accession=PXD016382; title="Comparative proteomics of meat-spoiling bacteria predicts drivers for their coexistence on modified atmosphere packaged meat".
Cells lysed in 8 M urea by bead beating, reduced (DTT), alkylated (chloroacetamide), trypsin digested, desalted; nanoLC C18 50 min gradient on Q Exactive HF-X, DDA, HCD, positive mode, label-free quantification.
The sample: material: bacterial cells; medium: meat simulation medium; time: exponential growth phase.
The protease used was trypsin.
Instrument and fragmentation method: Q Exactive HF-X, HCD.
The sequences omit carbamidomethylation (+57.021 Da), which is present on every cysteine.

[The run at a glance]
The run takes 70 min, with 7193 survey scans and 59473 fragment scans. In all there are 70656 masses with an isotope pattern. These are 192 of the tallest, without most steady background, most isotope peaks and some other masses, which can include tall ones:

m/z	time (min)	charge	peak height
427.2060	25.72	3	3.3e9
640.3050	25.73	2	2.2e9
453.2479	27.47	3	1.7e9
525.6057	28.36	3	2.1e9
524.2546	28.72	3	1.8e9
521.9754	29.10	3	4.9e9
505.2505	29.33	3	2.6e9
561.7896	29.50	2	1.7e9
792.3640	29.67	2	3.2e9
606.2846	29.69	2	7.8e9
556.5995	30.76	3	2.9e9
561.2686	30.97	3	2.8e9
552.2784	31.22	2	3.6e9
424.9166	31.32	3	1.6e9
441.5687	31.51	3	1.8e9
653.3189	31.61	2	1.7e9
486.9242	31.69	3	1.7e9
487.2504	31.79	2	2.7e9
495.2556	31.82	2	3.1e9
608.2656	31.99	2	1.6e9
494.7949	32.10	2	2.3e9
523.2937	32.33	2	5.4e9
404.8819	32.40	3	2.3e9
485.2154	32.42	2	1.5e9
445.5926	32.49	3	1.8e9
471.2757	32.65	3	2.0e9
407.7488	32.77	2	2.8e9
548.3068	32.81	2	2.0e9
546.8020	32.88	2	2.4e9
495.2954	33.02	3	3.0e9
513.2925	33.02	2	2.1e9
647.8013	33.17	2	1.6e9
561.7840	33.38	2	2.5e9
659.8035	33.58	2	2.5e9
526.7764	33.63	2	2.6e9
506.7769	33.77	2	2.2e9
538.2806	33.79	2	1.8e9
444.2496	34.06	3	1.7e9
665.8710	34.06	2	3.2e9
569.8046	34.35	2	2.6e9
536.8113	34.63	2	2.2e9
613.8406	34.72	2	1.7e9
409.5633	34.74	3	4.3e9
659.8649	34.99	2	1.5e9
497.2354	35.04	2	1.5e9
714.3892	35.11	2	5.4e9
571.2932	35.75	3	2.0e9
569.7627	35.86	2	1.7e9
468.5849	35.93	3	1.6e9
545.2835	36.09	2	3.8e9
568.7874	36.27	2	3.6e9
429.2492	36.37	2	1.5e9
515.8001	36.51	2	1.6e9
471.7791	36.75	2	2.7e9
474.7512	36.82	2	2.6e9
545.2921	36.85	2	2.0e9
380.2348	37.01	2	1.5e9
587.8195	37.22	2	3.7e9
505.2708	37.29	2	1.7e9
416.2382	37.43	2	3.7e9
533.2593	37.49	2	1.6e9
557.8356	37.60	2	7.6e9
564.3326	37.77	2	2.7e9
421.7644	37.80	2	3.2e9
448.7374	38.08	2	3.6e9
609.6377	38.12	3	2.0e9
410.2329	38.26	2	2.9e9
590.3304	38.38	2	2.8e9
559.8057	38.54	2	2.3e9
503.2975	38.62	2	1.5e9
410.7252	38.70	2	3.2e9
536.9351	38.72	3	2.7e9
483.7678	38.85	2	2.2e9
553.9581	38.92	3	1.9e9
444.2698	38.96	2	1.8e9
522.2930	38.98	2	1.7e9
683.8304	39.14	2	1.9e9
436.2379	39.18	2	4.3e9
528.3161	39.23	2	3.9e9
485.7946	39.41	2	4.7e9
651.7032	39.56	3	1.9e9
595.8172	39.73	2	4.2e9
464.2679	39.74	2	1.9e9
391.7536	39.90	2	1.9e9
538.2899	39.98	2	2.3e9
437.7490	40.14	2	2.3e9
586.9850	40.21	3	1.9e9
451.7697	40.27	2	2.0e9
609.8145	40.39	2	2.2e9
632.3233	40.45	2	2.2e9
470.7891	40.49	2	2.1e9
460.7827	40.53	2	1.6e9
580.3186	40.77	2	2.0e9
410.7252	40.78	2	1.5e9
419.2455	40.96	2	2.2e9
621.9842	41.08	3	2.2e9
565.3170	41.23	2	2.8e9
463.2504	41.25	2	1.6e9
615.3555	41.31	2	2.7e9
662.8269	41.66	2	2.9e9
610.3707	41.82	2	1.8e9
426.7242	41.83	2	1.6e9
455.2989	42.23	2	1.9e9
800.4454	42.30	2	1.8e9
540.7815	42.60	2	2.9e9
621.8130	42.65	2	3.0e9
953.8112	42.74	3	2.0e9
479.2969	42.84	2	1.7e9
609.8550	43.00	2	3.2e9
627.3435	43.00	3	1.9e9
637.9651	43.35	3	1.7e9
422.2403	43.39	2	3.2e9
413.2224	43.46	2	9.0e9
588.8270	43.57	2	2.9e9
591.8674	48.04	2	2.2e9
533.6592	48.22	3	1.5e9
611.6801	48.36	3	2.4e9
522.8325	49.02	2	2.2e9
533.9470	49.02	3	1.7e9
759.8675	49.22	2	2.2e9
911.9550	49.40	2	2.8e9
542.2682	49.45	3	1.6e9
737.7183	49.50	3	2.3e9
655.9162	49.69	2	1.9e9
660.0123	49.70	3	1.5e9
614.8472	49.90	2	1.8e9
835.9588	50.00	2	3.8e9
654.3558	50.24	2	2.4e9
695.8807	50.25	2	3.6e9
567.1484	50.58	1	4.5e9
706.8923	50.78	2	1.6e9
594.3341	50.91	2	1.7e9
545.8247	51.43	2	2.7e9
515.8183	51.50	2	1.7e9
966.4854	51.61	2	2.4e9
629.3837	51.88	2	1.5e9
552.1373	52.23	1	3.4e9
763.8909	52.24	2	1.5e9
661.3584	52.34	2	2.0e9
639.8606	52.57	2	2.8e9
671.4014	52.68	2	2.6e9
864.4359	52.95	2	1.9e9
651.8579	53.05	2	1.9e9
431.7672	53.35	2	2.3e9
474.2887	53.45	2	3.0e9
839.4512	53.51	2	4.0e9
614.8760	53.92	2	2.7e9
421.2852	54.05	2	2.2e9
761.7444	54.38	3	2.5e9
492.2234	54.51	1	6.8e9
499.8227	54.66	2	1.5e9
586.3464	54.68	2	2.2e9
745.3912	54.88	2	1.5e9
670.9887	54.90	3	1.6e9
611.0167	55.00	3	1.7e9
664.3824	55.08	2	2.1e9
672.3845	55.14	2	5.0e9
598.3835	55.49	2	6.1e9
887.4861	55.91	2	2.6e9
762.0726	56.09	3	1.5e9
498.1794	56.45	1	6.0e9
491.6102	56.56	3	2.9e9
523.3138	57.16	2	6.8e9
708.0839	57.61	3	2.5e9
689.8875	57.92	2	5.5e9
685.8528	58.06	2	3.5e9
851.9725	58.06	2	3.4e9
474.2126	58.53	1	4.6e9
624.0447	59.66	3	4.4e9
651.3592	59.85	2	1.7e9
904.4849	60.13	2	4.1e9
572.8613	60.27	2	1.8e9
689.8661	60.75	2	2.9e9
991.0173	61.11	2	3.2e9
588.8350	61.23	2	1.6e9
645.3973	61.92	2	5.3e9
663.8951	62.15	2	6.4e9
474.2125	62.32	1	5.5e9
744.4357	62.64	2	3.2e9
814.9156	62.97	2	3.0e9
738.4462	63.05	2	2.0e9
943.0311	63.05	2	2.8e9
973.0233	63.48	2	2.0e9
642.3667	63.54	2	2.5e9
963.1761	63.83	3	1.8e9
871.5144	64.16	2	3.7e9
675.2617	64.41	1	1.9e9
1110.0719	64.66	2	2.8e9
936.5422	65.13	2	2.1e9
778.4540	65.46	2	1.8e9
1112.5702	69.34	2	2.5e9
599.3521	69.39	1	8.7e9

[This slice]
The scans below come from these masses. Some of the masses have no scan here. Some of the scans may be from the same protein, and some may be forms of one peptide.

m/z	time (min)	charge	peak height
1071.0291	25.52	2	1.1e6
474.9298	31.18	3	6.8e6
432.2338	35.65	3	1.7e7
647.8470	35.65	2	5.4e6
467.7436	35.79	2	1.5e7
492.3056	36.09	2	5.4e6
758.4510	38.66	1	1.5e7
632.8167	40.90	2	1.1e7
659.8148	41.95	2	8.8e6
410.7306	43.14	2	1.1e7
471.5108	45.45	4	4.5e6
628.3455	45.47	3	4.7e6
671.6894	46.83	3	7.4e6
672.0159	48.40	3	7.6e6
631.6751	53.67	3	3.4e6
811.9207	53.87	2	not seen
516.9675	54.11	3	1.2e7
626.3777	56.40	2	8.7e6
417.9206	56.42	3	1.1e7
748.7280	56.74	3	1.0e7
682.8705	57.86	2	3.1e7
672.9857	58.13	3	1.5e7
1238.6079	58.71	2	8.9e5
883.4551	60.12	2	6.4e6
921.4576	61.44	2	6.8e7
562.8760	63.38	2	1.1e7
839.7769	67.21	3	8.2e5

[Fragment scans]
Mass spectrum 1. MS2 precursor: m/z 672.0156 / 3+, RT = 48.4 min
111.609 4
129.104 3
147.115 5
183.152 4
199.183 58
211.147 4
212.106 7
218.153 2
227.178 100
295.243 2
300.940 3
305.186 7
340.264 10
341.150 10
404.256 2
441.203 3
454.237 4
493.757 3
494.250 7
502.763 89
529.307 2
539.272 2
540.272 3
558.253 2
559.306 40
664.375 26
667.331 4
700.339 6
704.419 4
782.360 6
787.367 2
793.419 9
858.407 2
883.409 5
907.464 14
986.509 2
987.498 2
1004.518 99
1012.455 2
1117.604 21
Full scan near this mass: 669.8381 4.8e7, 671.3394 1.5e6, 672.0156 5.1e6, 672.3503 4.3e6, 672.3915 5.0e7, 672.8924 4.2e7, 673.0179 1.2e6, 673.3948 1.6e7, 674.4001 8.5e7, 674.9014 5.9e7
Peak assignments: y8 = 782.360 | y9 = 883.409 | y1 = 147.115 | b7 = 704.419 | b2 = 211.147 | a2 = 183.152 | y7 = 667.331 | y1-H2O = 129.104 | y5 = 539.272 | y10 = 1012.455
Rank 1: IPLSHGVLGQETN(+0.98)GAGGMFK
Confidence: 0.90
Next best: -
From: 6-phospho-beta-glucosidase (CKN69_06960, A0A2R8A363)

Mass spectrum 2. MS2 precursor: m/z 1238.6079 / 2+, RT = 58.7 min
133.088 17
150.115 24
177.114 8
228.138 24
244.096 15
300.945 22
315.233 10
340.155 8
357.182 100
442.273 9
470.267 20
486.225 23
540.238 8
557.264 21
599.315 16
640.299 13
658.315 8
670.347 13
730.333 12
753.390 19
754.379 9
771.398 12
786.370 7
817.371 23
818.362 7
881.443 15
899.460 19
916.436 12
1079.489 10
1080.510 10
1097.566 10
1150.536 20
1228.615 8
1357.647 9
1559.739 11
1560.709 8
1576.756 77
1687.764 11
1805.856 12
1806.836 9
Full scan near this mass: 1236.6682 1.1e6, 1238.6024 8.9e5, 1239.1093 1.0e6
Peak assignments: b3 = 357.182 | y14 = 1576.756 | b2 = 228.138 | int NEIE = 486.225 | y7 = 817.371 | b4 = 470.267 | y10 = 1150.536 | b8 = 899.460 | b7-H2O = 753.390 | b5 = 599.315 | int NE = 244.096 | b8-H2O = 881.443 | b6 = 670.347 | b7 = 771.398 | y16 = 1805.856 | y8 = 916.436 | y6 = 730.333 | y14-NH3 = 1559.739 | y15-NH3 = 1687.764 | y9 = 1079.489 | b7-NH3 = 754.379 | a4 = 442.273 | b3-NH3 = 340.155
Rank 1: INEIEATQPETVAYVSHLMESN with an M+1 precursor
Confidence: 0.98
Next best: -
From: 6-phospho-beta-glucosidase (CKN69_06960, A0A2R8A363)

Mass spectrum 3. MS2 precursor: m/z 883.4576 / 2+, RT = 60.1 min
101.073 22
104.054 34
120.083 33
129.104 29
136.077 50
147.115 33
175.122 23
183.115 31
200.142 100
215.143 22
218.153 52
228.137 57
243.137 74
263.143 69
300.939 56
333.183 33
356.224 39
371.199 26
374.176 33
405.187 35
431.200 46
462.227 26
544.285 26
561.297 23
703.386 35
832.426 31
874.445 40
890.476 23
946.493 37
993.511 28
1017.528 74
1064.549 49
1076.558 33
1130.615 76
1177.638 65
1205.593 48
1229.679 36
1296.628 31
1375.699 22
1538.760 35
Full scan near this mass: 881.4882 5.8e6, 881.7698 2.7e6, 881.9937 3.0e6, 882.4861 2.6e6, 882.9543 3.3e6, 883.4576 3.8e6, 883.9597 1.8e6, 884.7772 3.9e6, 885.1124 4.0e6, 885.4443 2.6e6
Peak assignments: y2-H2O = 200.142 | y11 = 1177.638 | y2 = 218.153 | y10 = 1064.549 | parent-H2O 2+ = 874.445 | M immonium = 104.054 | F immonium = 120.083 | y1 = 147.115 | y1-H2O = 129.104 | y9 = 993.511 | Q immonium = 101.073
Rank 1: TAMGEVLADIQNGTFAK
Confidence: 0.90
Next best: -
From: Ketol-acid reductoisomerase (NADP(+)) (ilvC, A0AAW8RAG4)
Another precursor seems to contribute: TTMAMVIANEMQVGIR, 2+, precursor 882.94. Ions: y1 = 175.122 | b4 = 405.187 | y8 = 946.493 | y9 = 1017.528 | y10 = 1130.615 | y11 = 1229.679

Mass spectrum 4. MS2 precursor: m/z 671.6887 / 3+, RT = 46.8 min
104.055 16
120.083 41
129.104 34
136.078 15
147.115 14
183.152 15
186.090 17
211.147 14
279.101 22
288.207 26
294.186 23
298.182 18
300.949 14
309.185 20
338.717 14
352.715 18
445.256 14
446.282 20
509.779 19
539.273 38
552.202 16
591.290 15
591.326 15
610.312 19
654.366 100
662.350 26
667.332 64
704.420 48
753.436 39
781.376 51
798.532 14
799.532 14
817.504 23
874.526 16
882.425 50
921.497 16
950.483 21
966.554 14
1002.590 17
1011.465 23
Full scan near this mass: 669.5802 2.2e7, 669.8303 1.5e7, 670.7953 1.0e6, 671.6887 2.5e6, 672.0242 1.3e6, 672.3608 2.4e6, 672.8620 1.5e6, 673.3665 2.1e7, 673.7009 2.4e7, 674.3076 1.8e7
Relative to scan 1, the neutral mass is about 0.98 Da lighter. Shared peaks include that scan's b2, b7, y1, y5 and y7. Shifted by that mass: that scan's y8 to 781.376, y9 to 882.425, y10 to 1011.465.
Peak assignments: y7 = 667.332 | y8 = 781.376 | y9 = 882.425 | b7 = 704.420 | F immonium = 120.083 | y5 = 539.273 | y1-H2O = 129.104 | b8 = 817.504 | y2 = 294.186 | y10 = 1011.465 | y19 2+ = 950.483 | y6 = 610.312 | int PLS = 298.182 | b7 2+ = 352.715 | b10 = 1002.590 | int GQ = 186.090 | M immonium = 104.055 | b9 = 874.526 | a2 = 183.152 | y1 = 147.115 | b2 = 211.147
Rank 1: IPLSHGVLGQETNGAGGMFK
Confidence: 0.99
Next best: -
From: 6-phospho-beta-glucosidase (CKN69_06960, A0A2R8A363)

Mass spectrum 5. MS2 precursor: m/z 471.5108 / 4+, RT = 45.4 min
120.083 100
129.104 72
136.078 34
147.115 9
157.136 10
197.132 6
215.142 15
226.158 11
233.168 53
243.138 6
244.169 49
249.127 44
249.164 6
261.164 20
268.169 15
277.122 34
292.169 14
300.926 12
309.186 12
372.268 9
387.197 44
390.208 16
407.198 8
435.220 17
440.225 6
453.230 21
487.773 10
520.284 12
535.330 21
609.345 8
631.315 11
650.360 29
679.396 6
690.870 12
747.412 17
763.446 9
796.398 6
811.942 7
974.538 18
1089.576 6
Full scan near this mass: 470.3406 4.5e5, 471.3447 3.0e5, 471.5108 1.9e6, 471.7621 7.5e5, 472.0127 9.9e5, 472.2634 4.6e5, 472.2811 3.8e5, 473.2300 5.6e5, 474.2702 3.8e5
Peak assignments: F immonium = 120.083 | y1-H2O = 129.104 | a2 = 233.168 | y2 = 244.169 | int FE-CO = 249.127 | Y immonium = 136.078 | int FE = 277.122 | y5 = 650.360 | y4 = 535.330 | b2 = 261.164 | y8 = 974.538 | y12 2+ = 747.412 | b3 = 390.208 | y4 2+ = 268.169 | int EL-CO = 215.142 | int YK = 292.169 | y11 2+ = 690.870 | int LYKD = 520.284 | y2-H2O = 226.158 | y8 2+ = 487.773 | y1 = 147.115 | y6 = 763.446 | y3 = 372.268 | y10 2+ = 609.345 | int YKD = 407.198 | y13 2+ = 811.942 | int EL = 243.138 | y9 = 1089.576
Rank 1: LFELYKDPNLDYKPK
Confidence: 0.99
Next best: -
From: 6-phospho-beta-glucosidase (CKN69_06960, A0A2R8A363)

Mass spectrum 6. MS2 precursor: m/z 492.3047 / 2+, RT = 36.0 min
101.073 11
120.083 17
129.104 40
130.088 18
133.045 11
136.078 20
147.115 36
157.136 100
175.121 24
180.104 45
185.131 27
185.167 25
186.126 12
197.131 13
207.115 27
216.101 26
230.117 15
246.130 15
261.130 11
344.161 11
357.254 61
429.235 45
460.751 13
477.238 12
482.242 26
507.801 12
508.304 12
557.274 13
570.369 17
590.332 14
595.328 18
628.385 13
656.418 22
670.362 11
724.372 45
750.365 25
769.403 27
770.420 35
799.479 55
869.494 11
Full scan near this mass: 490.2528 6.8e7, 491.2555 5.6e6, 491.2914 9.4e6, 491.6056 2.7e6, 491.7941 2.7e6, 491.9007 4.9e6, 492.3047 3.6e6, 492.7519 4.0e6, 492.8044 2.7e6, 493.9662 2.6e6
Peak assignments: no assignments
Rank 1: no reliable match

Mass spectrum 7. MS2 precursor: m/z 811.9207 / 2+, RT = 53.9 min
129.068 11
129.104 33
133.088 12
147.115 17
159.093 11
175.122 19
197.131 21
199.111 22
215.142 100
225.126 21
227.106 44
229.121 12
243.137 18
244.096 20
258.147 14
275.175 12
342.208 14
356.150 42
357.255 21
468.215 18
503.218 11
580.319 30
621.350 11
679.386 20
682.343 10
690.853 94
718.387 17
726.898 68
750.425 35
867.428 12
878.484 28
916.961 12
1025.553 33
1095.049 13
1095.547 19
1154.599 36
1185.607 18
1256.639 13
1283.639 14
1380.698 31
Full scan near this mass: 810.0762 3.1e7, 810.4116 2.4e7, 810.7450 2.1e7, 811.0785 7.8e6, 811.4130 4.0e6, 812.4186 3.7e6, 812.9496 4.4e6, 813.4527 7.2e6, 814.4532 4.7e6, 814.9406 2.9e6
Peak assignments: a2 = 215.142 | y11 2+ = 690.853 | int PE = 227.106 | int PEE = 356.150 | y9 = 1154.599 | y6 = 750.425 | y8 = 1025.553 | y11 = 1380.698 | y4 = 580.319 | y7 = 878.484 | int PE-CO = 199.111 | b2-H2O = 225.126 | y5 = 679.386 | y1 = 175.122 | b2 = 243.137 | y10 = 1283.639 | int PEEF = 503.218 | y11-NH3 2+ = 682.343
Rank 1: EIPEEFQAVYLER
Confidence: 0.99
Next best: -
From: HD domain-containing protein (CKN69_00415, A0A2R7ZY34)

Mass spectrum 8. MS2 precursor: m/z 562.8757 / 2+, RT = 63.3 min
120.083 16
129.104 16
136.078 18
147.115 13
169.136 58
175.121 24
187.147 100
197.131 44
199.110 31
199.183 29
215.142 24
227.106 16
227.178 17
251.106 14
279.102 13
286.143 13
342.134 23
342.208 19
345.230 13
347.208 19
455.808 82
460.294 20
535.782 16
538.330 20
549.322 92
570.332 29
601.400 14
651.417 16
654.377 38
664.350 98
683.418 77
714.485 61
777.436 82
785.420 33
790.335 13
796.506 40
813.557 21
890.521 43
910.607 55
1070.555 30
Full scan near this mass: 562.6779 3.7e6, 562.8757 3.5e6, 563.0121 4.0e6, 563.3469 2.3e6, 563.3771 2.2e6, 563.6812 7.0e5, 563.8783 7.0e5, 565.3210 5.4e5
Peak assignments: a2 = 187.147 | y8 2+ = 455.808 | y6 = 714.485 | y8 = 910.607 | b2-H2O = 197.131 | b2 = 215.142 | y7 = 813.557 | int PVILD = 538.330 | int ILD = 342.208 | y1-H2O = 129.104 | int PVILDI = 651.417 | y5 = 601.400 | y1 = 147.115
Rank 1: TIPVILDIIK
Confidence: 0.99
Next best: -
From: 6-phospho-beta-glucosidase (CKN69_06960, A0A2R8A363)
Another precursor seems to contribute: SKSPVAIIILDGFGLR, 3+, precursor 562.68. Ions: y1 = 175.121 | y3 = 345.230 | y5 = 549.322 | b6 = 570.332 | y6 = 664.350 | b7 = 683.418 | y7 = 777.436 | b8 = 796.506 | y8 = 890.521

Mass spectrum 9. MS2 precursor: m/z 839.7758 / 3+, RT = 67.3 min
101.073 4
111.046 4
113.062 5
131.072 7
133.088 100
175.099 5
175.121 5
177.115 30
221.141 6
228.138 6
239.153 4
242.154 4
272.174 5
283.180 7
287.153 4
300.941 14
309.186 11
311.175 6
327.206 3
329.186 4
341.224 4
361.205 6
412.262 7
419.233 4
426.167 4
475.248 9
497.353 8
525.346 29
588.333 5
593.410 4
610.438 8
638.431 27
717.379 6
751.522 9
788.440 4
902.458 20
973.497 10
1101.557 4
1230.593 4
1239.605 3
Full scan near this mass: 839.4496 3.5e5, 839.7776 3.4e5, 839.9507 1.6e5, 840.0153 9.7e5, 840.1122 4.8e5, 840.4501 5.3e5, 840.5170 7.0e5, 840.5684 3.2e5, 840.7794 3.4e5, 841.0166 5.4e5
Peak assignments: y7 = 902.458 | y8 = 973.497 | y3 = 475.248 | y5 = 717.379 | y2 = 361.205 | b3-H2O = 311.175 | y4 = 588.333 | y1 = 175.121 | b3 = 329.186 | Q immonium = 101.073 | y9 = 1101.557 | y10 = 1230.593 | int FLGT = 419.233 | b7 = 788.440
Rank 1: VTQIAQFLGTVEEQAGQEINWR
Confidence: 0.99
Next best: -
From: HD domain-containing protein (CKN69_00415, A0A2R7ZY34)

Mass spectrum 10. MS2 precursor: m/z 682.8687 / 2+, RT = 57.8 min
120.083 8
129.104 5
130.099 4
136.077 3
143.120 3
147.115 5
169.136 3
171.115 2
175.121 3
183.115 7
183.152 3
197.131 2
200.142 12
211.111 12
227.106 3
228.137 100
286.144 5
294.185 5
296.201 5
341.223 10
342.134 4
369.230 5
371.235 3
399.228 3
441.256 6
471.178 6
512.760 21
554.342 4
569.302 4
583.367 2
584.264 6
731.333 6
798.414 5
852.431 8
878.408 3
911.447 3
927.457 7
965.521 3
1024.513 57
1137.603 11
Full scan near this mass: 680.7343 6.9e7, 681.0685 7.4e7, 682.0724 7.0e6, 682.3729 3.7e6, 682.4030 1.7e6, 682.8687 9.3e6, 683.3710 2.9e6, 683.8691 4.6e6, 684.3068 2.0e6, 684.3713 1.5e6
Peak assignments: b2 = 228.137 | y8 = 1024.513 | y8 2+ = 512.760 | b2-NH3 = 211.111 | a2 = 200.142 | y9 = 1137.603 | b3 = 341.223 | F immonium = 120.083 | y7 = 927.457 | y3 = 441.256 | int PEDEL = 584.264 | int PEDELF = 731.333 | int PEDE = 471.178 | y2 = 294.185 | y1 = 147.115 | y6 = 798.414 | y1-H2O = 129.104 | int PED = 342.134 | y9 2+ = 569.302 | y4 = 554.342 | int PE = 227.106
Rank 1: LNLPEDELFFK
Confidence: 0.99
Next best: -
From: 6-phospho-beta-glucosidase (CKN69_06960, A0A2R8A363)
Another precursor seems to contribute: GLDLIFESNLSR, 2+, precursor 682.37. Ions: b2 = 171.115 | y1 = 175.121 | b3 = 286.144 | b4 = 399.228 | y7 = 852.431 | y8 = 965.521

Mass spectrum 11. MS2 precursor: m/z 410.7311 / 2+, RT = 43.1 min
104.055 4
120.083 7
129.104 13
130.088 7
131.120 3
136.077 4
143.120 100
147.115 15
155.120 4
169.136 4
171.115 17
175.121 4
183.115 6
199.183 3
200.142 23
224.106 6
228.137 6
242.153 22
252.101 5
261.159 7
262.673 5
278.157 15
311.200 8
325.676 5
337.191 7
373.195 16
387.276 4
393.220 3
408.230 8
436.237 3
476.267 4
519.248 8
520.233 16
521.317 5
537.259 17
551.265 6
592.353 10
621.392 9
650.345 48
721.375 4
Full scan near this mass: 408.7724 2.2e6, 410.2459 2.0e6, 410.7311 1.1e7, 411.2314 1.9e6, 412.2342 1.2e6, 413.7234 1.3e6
Peak assignments: a2 = 143.120 | y5 = 650.345 | int IQ = 242.153 | y4 = 537.259 | b2 = 171.115 | int IQM = 373.195 | y4-NH3 = 520.233 | y1 = 147.115 | y2 = 278.157 | y1-H2O = 129.104 | y4-H2O = 519.248 | y1-NH3 = 130.088 | y5 2+ = 325.676 | M immonium = 104.055
Rank 1: GIIQMMK
Confidence: 0.70
Next best: -
From: 6-phospho-beta-glucosidase (CKN69_06960, A0A2R8A363), if the peptide is right

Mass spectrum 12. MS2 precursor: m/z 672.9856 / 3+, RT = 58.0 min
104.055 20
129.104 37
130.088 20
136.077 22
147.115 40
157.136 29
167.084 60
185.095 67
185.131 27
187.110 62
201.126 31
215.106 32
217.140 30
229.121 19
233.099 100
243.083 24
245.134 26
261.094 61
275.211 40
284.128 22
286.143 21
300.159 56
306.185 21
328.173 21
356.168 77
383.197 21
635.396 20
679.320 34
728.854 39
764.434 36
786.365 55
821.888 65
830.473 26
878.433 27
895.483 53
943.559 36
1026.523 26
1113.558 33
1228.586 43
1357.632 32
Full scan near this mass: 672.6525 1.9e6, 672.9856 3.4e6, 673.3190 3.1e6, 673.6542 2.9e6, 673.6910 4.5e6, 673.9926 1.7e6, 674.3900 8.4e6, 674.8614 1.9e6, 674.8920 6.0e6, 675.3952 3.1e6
Peak assignments: a2 = 233.099 | b3-H2O = 356.168 | y14 2+ = 821.888 | int DV-CO = 187.110 | b2 = 261.094 | int LAD = 300.159 | y13 2+ = 786.365 | y7 = 895.483 | y10 = 1228.586 | y2 = 275.211 | y1 = 147.115 | y12 2+ = 728.854 | y1-H2O = 129.104 | y6 = 764.434 | y11 2+ = 679.320 | y9 = 1113.558 | y11 = 1357.632 | int DV = 215.106 | int VE-CO = 201.126 | int ML-CO = 217.140 | int LA-CO = 157.136 | int LA = 185.131 | y15 2+ = 878.433 | y8 = 1026.523 | int ML = 245.134 | b2-H2O = 243.083 | int ADV = 286.143 | y5 = 635.396 | M immonium = 104.055 | y1-NH3 = 130.088 | int VE = 229.121
Rank 1: EMLADVEDSMMENFVKK with an M+1 precursor
Confidence: 0.99
Next best: -
From: HD domain-containing protein (CKN69_00415, A0A2R7ZY34)

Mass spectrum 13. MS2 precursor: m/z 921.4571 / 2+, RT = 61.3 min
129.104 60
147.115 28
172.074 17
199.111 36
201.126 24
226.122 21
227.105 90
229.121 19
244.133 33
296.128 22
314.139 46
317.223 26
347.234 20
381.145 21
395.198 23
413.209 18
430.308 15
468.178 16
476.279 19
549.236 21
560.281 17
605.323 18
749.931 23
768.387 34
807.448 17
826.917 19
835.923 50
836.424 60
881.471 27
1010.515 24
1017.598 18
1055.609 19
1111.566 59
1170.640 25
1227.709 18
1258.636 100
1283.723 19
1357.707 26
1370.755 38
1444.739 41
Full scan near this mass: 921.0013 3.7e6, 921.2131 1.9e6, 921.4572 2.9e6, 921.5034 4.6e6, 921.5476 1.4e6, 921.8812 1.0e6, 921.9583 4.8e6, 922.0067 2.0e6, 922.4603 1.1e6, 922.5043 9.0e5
Peak assignments: y10 = 1258.636 | int PE = 227.105 | y14 2+ isotope = 836.424 | y1-H2O = 129.104 | y9 = 1111.566 | y14 2+ = 835.923 | int PES = 314.139 | y12 = 1444.739 | int PE-CO = 199.111 | y6 = 768.387 | y1 = 147.115 | y7 = 881.471 | y11 = 1357.707 | y8 = 1010.515 | int SL = 201.126 | int PES-H2O = 296.128 | b4-NH3 = 381.145 | y3 = 347.234 | y4 = 476.279 | y14-H2O 2+ = 826.917 | int PESV = 413.209 | y5 = 605.323 | b2 = 172.074 | int PESVF = 560.281 | b5-NH3 = 468.178
Rank 1: GNPESVFTEIYEESLK
Confidence: 0.99
Next best: -
From: HD domain-containing protein (CKN69_00415, A0A2R7ZY34)

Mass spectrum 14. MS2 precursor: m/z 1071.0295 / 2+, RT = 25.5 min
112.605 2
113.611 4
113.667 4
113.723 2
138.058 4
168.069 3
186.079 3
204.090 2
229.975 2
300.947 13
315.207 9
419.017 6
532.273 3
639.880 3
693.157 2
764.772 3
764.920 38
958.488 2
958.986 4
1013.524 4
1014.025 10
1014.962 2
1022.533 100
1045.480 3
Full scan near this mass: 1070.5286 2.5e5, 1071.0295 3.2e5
Peak assignments: no assignments
Rank 1: none found

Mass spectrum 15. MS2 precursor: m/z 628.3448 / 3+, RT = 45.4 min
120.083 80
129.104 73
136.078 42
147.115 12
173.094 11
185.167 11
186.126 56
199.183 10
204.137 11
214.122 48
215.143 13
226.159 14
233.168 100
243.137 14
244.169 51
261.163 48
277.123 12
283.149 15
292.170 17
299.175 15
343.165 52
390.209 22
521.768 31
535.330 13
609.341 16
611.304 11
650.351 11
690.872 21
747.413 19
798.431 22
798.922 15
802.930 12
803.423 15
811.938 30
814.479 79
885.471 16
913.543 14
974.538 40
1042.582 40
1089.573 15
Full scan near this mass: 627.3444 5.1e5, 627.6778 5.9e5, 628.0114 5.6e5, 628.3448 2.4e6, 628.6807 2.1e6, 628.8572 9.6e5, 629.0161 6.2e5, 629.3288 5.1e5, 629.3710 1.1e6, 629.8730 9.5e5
The same neutral mass as scan 5, at another charge and at about the same time. Recurring here: scan 5's y4, y5, y8, y9, y10 2+, y11 2+, y12 2+ and y13 2+.
Peak assignments: a2 = 233.168 | F immonium = 120.083 | y1-H2O = 129.104 | int NLD = 343.165 | y2 = 244.169 | b2 = 261.163 | Y immonium = 136.078 | y8 = 974.538 | y13 2+ = 811.938 | b3 = 390.209 | y11 2+ = 690.872 | y12 2+ = 747.413 | int YK = 292.170 | y10 2+ = 609.341 | y14 2+ = 885.471 | y9 = 1089.573 | y13-NH3 2+ = 803.423 | y2-H2O = 226.159 | int EL = 243.137 | y4 = 535.330 | int EL-CO = 215.143 | y13-H2O 2+ = 802.930 | y1 = 147.115 | int FE = 277.123 | y5 = 650.351
Rank 1: LFELYKDPNLDYKPK
Confidence: 0.99
Next best: -
From: 6-phospho-beta-glucosidase (CKN69_06960, A0A2R8A363)

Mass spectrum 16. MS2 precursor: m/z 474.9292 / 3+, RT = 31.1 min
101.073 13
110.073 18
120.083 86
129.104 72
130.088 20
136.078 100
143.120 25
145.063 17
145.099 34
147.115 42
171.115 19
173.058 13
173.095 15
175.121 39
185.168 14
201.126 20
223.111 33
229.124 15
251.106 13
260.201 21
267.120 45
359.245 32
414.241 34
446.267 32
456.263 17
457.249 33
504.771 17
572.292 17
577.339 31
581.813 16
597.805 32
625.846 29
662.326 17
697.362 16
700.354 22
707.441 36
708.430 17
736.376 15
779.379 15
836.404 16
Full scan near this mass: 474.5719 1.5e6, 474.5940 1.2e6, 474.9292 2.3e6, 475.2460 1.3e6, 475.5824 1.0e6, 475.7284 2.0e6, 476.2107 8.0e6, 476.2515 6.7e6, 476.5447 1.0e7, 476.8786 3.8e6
Peak assignments: no assignments
Rank 1: no confident match

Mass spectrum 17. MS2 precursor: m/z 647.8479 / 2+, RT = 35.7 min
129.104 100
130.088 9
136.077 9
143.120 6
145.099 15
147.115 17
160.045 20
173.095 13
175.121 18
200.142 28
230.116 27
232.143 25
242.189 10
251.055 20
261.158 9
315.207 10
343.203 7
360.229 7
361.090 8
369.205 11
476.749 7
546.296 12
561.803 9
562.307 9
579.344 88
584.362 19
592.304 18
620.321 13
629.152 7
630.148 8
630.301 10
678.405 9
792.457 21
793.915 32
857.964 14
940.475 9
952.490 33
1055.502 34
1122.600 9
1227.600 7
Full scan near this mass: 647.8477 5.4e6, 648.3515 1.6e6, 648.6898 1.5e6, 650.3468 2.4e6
Peak assignments: y5 = 579.344 | y8 = 952.490 | b3 = 230.116 | y7 = 792.457 | y1 = 175.121 | a2 = 145.099 | b2 = 173.095 | y3 = 369.205 | a4 = 315.207 | y10 = 1122.600 | y10 2+ isotope = 562.307 | y10 2+ = 561.803 | y8 2+ = 476.749 | b4 = 343.203
Rank 1: TAGLCNVPIGHR
Confidence: 0.99
Next best: -
From: 6-phospho-beta-glucosidase (CKN69_06960, A0A2R8A363)

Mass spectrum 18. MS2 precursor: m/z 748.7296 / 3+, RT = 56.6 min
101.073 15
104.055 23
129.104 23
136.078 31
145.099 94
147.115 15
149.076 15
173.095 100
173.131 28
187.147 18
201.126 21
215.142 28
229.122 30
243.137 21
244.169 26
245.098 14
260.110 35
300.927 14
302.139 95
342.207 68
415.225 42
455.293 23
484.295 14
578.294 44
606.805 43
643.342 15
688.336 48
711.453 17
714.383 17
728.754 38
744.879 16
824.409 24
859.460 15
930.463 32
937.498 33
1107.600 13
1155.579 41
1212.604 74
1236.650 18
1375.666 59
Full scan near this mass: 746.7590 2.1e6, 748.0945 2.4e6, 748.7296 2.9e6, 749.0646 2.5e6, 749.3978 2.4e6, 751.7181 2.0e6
Peak assignments: b2 = 173.095 | b3 = 302.139 | a2 = 145.099 | y11 = 1212.604 | int LID = 342.207 | y12 = 1375.666 | y12 2+ = 688.336 | y10 2+ = 578.294 | y11 2+ = 606.805 | b4 = 415.225 | y10 = 1155.579 | y8 = 930.463 | Y immonium = 136.078 | int ID = 229.122 | int EL-CO = 215.142 | int LIDL = 455.293 | y1-H2O = 129.104 | int EL = 243.137 | int ID-CO = 201.126 | y6 = 714.383 | y13 2+ = 744.879 | Q immonium = 101.073 | y1 = 147.115 | b6 = 643.342 | y4 = 484.295
Rank 1: TAELIDLIYGPQSETESHLK
Confidence: 0.99
Next best: -
From: 6-phospho-beta-glucosidase (CKN69_06960, A0A2R8A363)

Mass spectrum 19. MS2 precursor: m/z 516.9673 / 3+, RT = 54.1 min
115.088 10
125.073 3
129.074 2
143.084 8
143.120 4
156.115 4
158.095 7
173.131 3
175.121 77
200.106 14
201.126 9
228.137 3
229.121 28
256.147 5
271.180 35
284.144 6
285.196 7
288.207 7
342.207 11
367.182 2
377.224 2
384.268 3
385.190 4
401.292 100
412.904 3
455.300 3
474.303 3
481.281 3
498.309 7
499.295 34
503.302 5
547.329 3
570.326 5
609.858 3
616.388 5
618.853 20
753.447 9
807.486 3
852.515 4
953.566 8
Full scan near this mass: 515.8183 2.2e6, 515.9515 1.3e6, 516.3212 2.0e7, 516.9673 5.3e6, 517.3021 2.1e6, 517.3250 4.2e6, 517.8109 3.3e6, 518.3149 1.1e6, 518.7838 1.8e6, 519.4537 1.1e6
Peak assignments: y1 = 175.121 | y10 2+ = 618.853 | b3 = 200.106 | a2 = 115.088 | y6 = 753.447 | y8 = 953.566 | b2 = 143.084 | y1-NH3 = 158.095 | y5 = 616.388 | y9 2+ = 570.326 | y4 = 503.302 | y7 = 852.515 | int PWT = 385.190 | y10-H2O 2+ = 609.858 | b2-H2O = 125.073 | y6 2+ = 377.224 | int PWT-H2O = 367.182
Rank 1: AAGLPWTVHLTLNR
Confidence: 0.98
Next best: -
From: 6-phospho-beta-glucosidase (CKN69_06960, A0A2R8A363)

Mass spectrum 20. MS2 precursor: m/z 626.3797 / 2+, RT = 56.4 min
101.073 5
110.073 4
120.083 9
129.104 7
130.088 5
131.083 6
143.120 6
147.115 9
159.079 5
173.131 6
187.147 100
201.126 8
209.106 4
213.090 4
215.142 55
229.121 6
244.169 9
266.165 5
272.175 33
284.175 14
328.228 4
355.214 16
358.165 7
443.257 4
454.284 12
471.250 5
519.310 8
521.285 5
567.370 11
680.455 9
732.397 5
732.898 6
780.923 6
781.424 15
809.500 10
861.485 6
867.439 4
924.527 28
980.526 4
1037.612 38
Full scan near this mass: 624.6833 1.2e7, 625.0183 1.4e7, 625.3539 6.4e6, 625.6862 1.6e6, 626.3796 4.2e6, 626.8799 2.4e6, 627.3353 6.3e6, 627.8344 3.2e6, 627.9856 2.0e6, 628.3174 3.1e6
Peak assignments: a2 = 187.147 | b2 = 215.142 | y9 = 1037.612 | y8 = 924.527 | y3 = 355.214 | y2 = 284.175 | y4 = 454.284 | y5 = 567.370 | y7 = 809.500 | y6 = 680.455 | y1 = 147.115 | y9 2+ = 519.310 | int LD-CO = 201.126 | int LDE = 358.165 | y1-H2O = 129.104 | int LD = 229.121 | y2-H2O = 266.165 | int LLDE = 471.250 | y1-NH3 = 130.088 | int AH = 209.106 | H immonium = 110.073 | b4 = 443.257 | b3 = 328.228
Rank 1: TLLDELLVAHK
Confidence: 0.99
Next best: -
From: 6-phospho-beta-glucosidase (CKN69_06960, A0A2R8A363)

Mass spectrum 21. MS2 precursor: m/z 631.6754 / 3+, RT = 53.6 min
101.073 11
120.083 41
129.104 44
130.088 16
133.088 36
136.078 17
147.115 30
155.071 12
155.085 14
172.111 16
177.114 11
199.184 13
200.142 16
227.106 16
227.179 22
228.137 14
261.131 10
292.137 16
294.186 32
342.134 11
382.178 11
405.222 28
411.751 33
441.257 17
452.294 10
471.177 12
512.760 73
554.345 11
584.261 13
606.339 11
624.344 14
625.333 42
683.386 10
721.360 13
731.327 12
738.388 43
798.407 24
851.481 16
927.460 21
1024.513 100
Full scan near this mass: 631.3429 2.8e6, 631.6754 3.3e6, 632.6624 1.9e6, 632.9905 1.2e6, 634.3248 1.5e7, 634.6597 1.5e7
Peak assignments: y8 = 1024.513 | y8 2+ = 512.760 | y1-H2O = 129.104 | b7-NH3 = 738.388 | parent-H2O 3+ = 625.333 | F immonium = 120.083 | y2 = 294.186 | y1 = 147.115 | y7 = 927.460 | y3 = 441.257 | a2 = 172.111 | b8-NH3 = 851.481 | int LN-CO = 200.142 | y1-NH3 = 130.088 | int PE = 227.106 | int LN = 228.137 | b6-NH3 = 624.344 | int PEDEL = 584.261 | int PEDE = 471.177 | b4-H2O = 382.178 | y4 = 554.345 | int PED = 342.134 | a1 = 101.073 | y5 = 683.386
Rank 1: QAAEKLNLPEDELFFK with an M+1 precursor
Confidence: 0.98
Next best: -
From: 6-phospho-beta-glucosidase (CKN69_06960, A0A2R8A363)

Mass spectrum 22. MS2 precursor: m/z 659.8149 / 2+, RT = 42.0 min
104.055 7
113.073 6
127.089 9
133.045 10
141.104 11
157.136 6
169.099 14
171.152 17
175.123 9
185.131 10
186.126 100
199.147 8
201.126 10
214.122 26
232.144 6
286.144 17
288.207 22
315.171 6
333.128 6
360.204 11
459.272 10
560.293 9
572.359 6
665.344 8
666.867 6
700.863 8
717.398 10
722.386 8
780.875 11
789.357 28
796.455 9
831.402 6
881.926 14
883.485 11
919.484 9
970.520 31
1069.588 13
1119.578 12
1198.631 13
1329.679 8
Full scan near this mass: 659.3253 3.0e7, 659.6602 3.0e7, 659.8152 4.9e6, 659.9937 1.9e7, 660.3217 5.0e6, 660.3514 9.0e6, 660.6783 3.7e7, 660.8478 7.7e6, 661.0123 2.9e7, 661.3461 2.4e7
Peak assignments: y6 = 789.357 | b3 = 286.144 | a2 = 201.126 | M immonium = 104.055
Rank 1: DLGMLPCGYHR
Confidence: 0.60
Next best: -
From: 6-phospho-beta-glucosidase (CKN69_06960, A0A2R8A363), if the peptide is right

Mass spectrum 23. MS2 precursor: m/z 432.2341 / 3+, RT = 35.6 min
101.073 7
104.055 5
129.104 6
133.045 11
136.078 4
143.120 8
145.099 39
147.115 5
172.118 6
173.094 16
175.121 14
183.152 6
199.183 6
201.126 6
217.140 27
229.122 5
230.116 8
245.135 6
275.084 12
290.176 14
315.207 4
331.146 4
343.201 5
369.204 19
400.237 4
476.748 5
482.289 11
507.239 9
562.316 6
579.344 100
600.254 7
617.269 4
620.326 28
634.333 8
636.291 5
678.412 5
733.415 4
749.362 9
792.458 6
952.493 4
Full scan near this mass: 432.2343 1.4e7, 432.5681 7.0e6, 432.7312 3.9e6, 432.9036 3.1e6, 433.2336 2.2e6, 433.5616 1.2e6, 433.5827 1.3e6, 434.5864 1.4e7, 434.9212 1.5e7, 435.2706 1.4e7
Same neutral mass as scan 17, in a different charge state and at about the same time. The peaks in common include that scan's b3, b4, y1, y3, y5, y7, y8 and y8 2+.
Peak assignments: y5 = 579.344 | a2 = 145.099 | y3 = 369.204 | b2 = 173.094 | y1 = 175.121 | y5 2+ = 290.176 | int CN = 275.084 | y4 = 482.289 | C(cam) immonium = 133.045 | b3 = 230.116 | b6-NH3 = 600.254 | y7 = 792.458 | y5-NH3 = 562.316 | b4 = 343.201 | y6 = 678.412 | y8 2+ = 476.748 | a4 = 315.207 | int GLC = 331.146 | y8 = 952.493
Rank 1: TAGLCNVPIGHR
Confidence: 0.99
Next best: -
From: 6-phospho-beta-glucosidase (CKN69_06960, A0A2R8A363)

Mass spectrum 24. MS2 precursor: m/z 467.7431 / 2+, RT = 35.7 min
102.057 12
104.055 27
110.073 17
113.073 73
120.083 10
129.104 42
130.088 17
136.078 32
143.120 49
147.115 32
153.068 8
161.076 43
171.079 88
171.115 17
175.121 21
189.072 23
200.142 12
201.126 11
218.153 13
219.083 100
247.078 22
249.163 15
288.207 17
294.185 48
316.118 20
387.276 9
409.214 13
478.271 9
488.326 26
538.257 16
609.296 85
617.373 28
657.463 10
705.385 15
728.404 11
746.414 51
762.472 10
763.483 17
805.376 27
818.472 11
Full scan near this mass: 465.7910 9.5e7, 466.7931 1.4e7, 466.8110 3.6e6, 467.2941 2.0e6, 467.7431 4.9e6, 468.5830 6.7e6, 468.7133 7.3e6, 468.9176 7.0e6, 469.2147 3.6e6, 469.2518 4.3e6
Peak assignments: y6 = 746.414 | a2 = 161.076 | y5 = 617.373 | M immonium = 104.055 | y4 = 488.326 | b2 = 189.072 | y1 = 175.121 | y2 = 288.207 | E immonium = 102.057 | y6-H2O = 728.404 | y3 = 387.276
Rank 1: GMEETVIR
Confidence: 0.99
Next best: -
From: 6-phospho-beta-glucosidase (CKN69_06960, A0A2R8A363)

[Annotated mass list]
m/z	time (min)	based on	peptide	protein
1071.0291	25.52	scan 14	no label	-
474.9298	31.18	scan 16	no label	-
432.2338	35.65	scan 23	TAGLCNVPIGHR	6-phospho-beta-glucosidase (A0A2R8A363)
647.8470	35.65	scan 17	TAGLCNVPIGHR	6-phospho-beta-glucosidase (A0A2R8A363)
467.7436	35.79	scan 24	GMEETVIR	6-phospho-beta-glucosidase (A0A2R8A363)
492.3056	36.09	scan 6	no label	-
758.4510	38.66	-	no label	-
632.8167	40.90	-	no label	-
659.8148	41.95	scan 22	DLGMLPCGYHR (uncertain)	6-phospho-beta-glucosidase (A0A2R8A363), if the peptide is right
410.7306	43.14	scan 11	GIIQMMK (uncertain)	6-phospho-beta-glucosidase (A0A2R8A363), if the peptide is right
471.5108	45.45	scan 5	LFELYKDPNLDYKPK	6-phospho-beta-glucosidase (A0A2R8A363)
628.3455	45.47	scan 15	LFELYKDPNLDYKPK	6-phospho-beta-glucosidase (A0A2R8A363)
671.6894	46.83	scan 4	IPLSHGVLGQETNGAGGMFK	6-phospho-beta-glucosidase (A0A2R8A363)
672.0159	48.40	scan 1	IPLSHGVLGQETN(+0.98)GAGGMFK	6-phospho-beta-glucosidase (A0A2R8A363)
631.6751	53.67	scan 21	QAAEKLNLPEDELFFK with an M+1 precursor	6-phospho-beta-glucosidase (A0A2R8A363)
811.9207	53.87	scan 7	EIPEEFQAVYLER	HD domain-containing protein (A0A2R7ZY34)
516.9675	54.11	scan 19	AAGLPWTVHLTLNR	6-phospho-beta-glucosidase (A0A2R8A363)
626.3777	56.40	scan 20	TLLDELLVAHK	6-phospho-beta-glucosidase (A0A2R8A363)
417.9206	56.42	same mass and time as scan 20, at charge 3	TLLDELLVAHK	6-phospho-beta-glucosidase (A0A2R8A363)
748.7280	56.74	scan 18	TAELIDLIYGPQSETESHLK	6-phospho-beta-glucosidase (A0A2R8A363)
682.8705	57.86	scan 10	LNLPEDELFFK	6-phospho-beta-glucosidase (A0A2R8A363)
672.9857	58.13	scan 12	EMLADVEDSMMENFVKK with an M+1 precursor	HD domain-containing protein (A0A2R7ZY34)
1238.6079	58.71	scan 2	INEIEATQPETVAYVSHLMESN with an M+1 precursor	6-phospho-beta-glucosidase (A0A2R8A363)
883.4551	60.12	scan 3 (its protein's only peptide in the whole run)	TAMGEVLADIQNGTFAK	ilvC (rests on one peptide)
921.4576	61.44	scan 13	GNPESVFTEIYEESLK	HD domain-containing protein (A0A2R7ZY34)
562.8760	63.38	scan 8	TIPVILDIIK	6-phospho-beta-glucosidase (A0A2R8A363)
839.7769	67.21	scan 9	VTQIAQFLGTVEEQAGQEINWR	HD domain-containing protein (A0A2R7ZY34)

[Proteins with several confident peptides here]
- Scans 1, 2, 4, 5, 8, 10, 15, 17, 18, 19, 20, 21, 23 and 24: 11 peptides of 6-phospho-beta-glucosidase (CKN69_06960, A0A2R8A363). These scans cover residues 62-75, 103-122, 126-135, 169-180, 182-197, 218-237, 294-308, 388-395, 423-433 and 443-464 of its 464 residues. Scans 11 and 22 may belong here too.
- Scans 7, 9, 12 and 13: 4 peptides of HD domain-containing protein (CKN69_00415, A0A2R7ZY34). These scans cover residues 37-58, 90-119 and 152-167 of its 213 residues.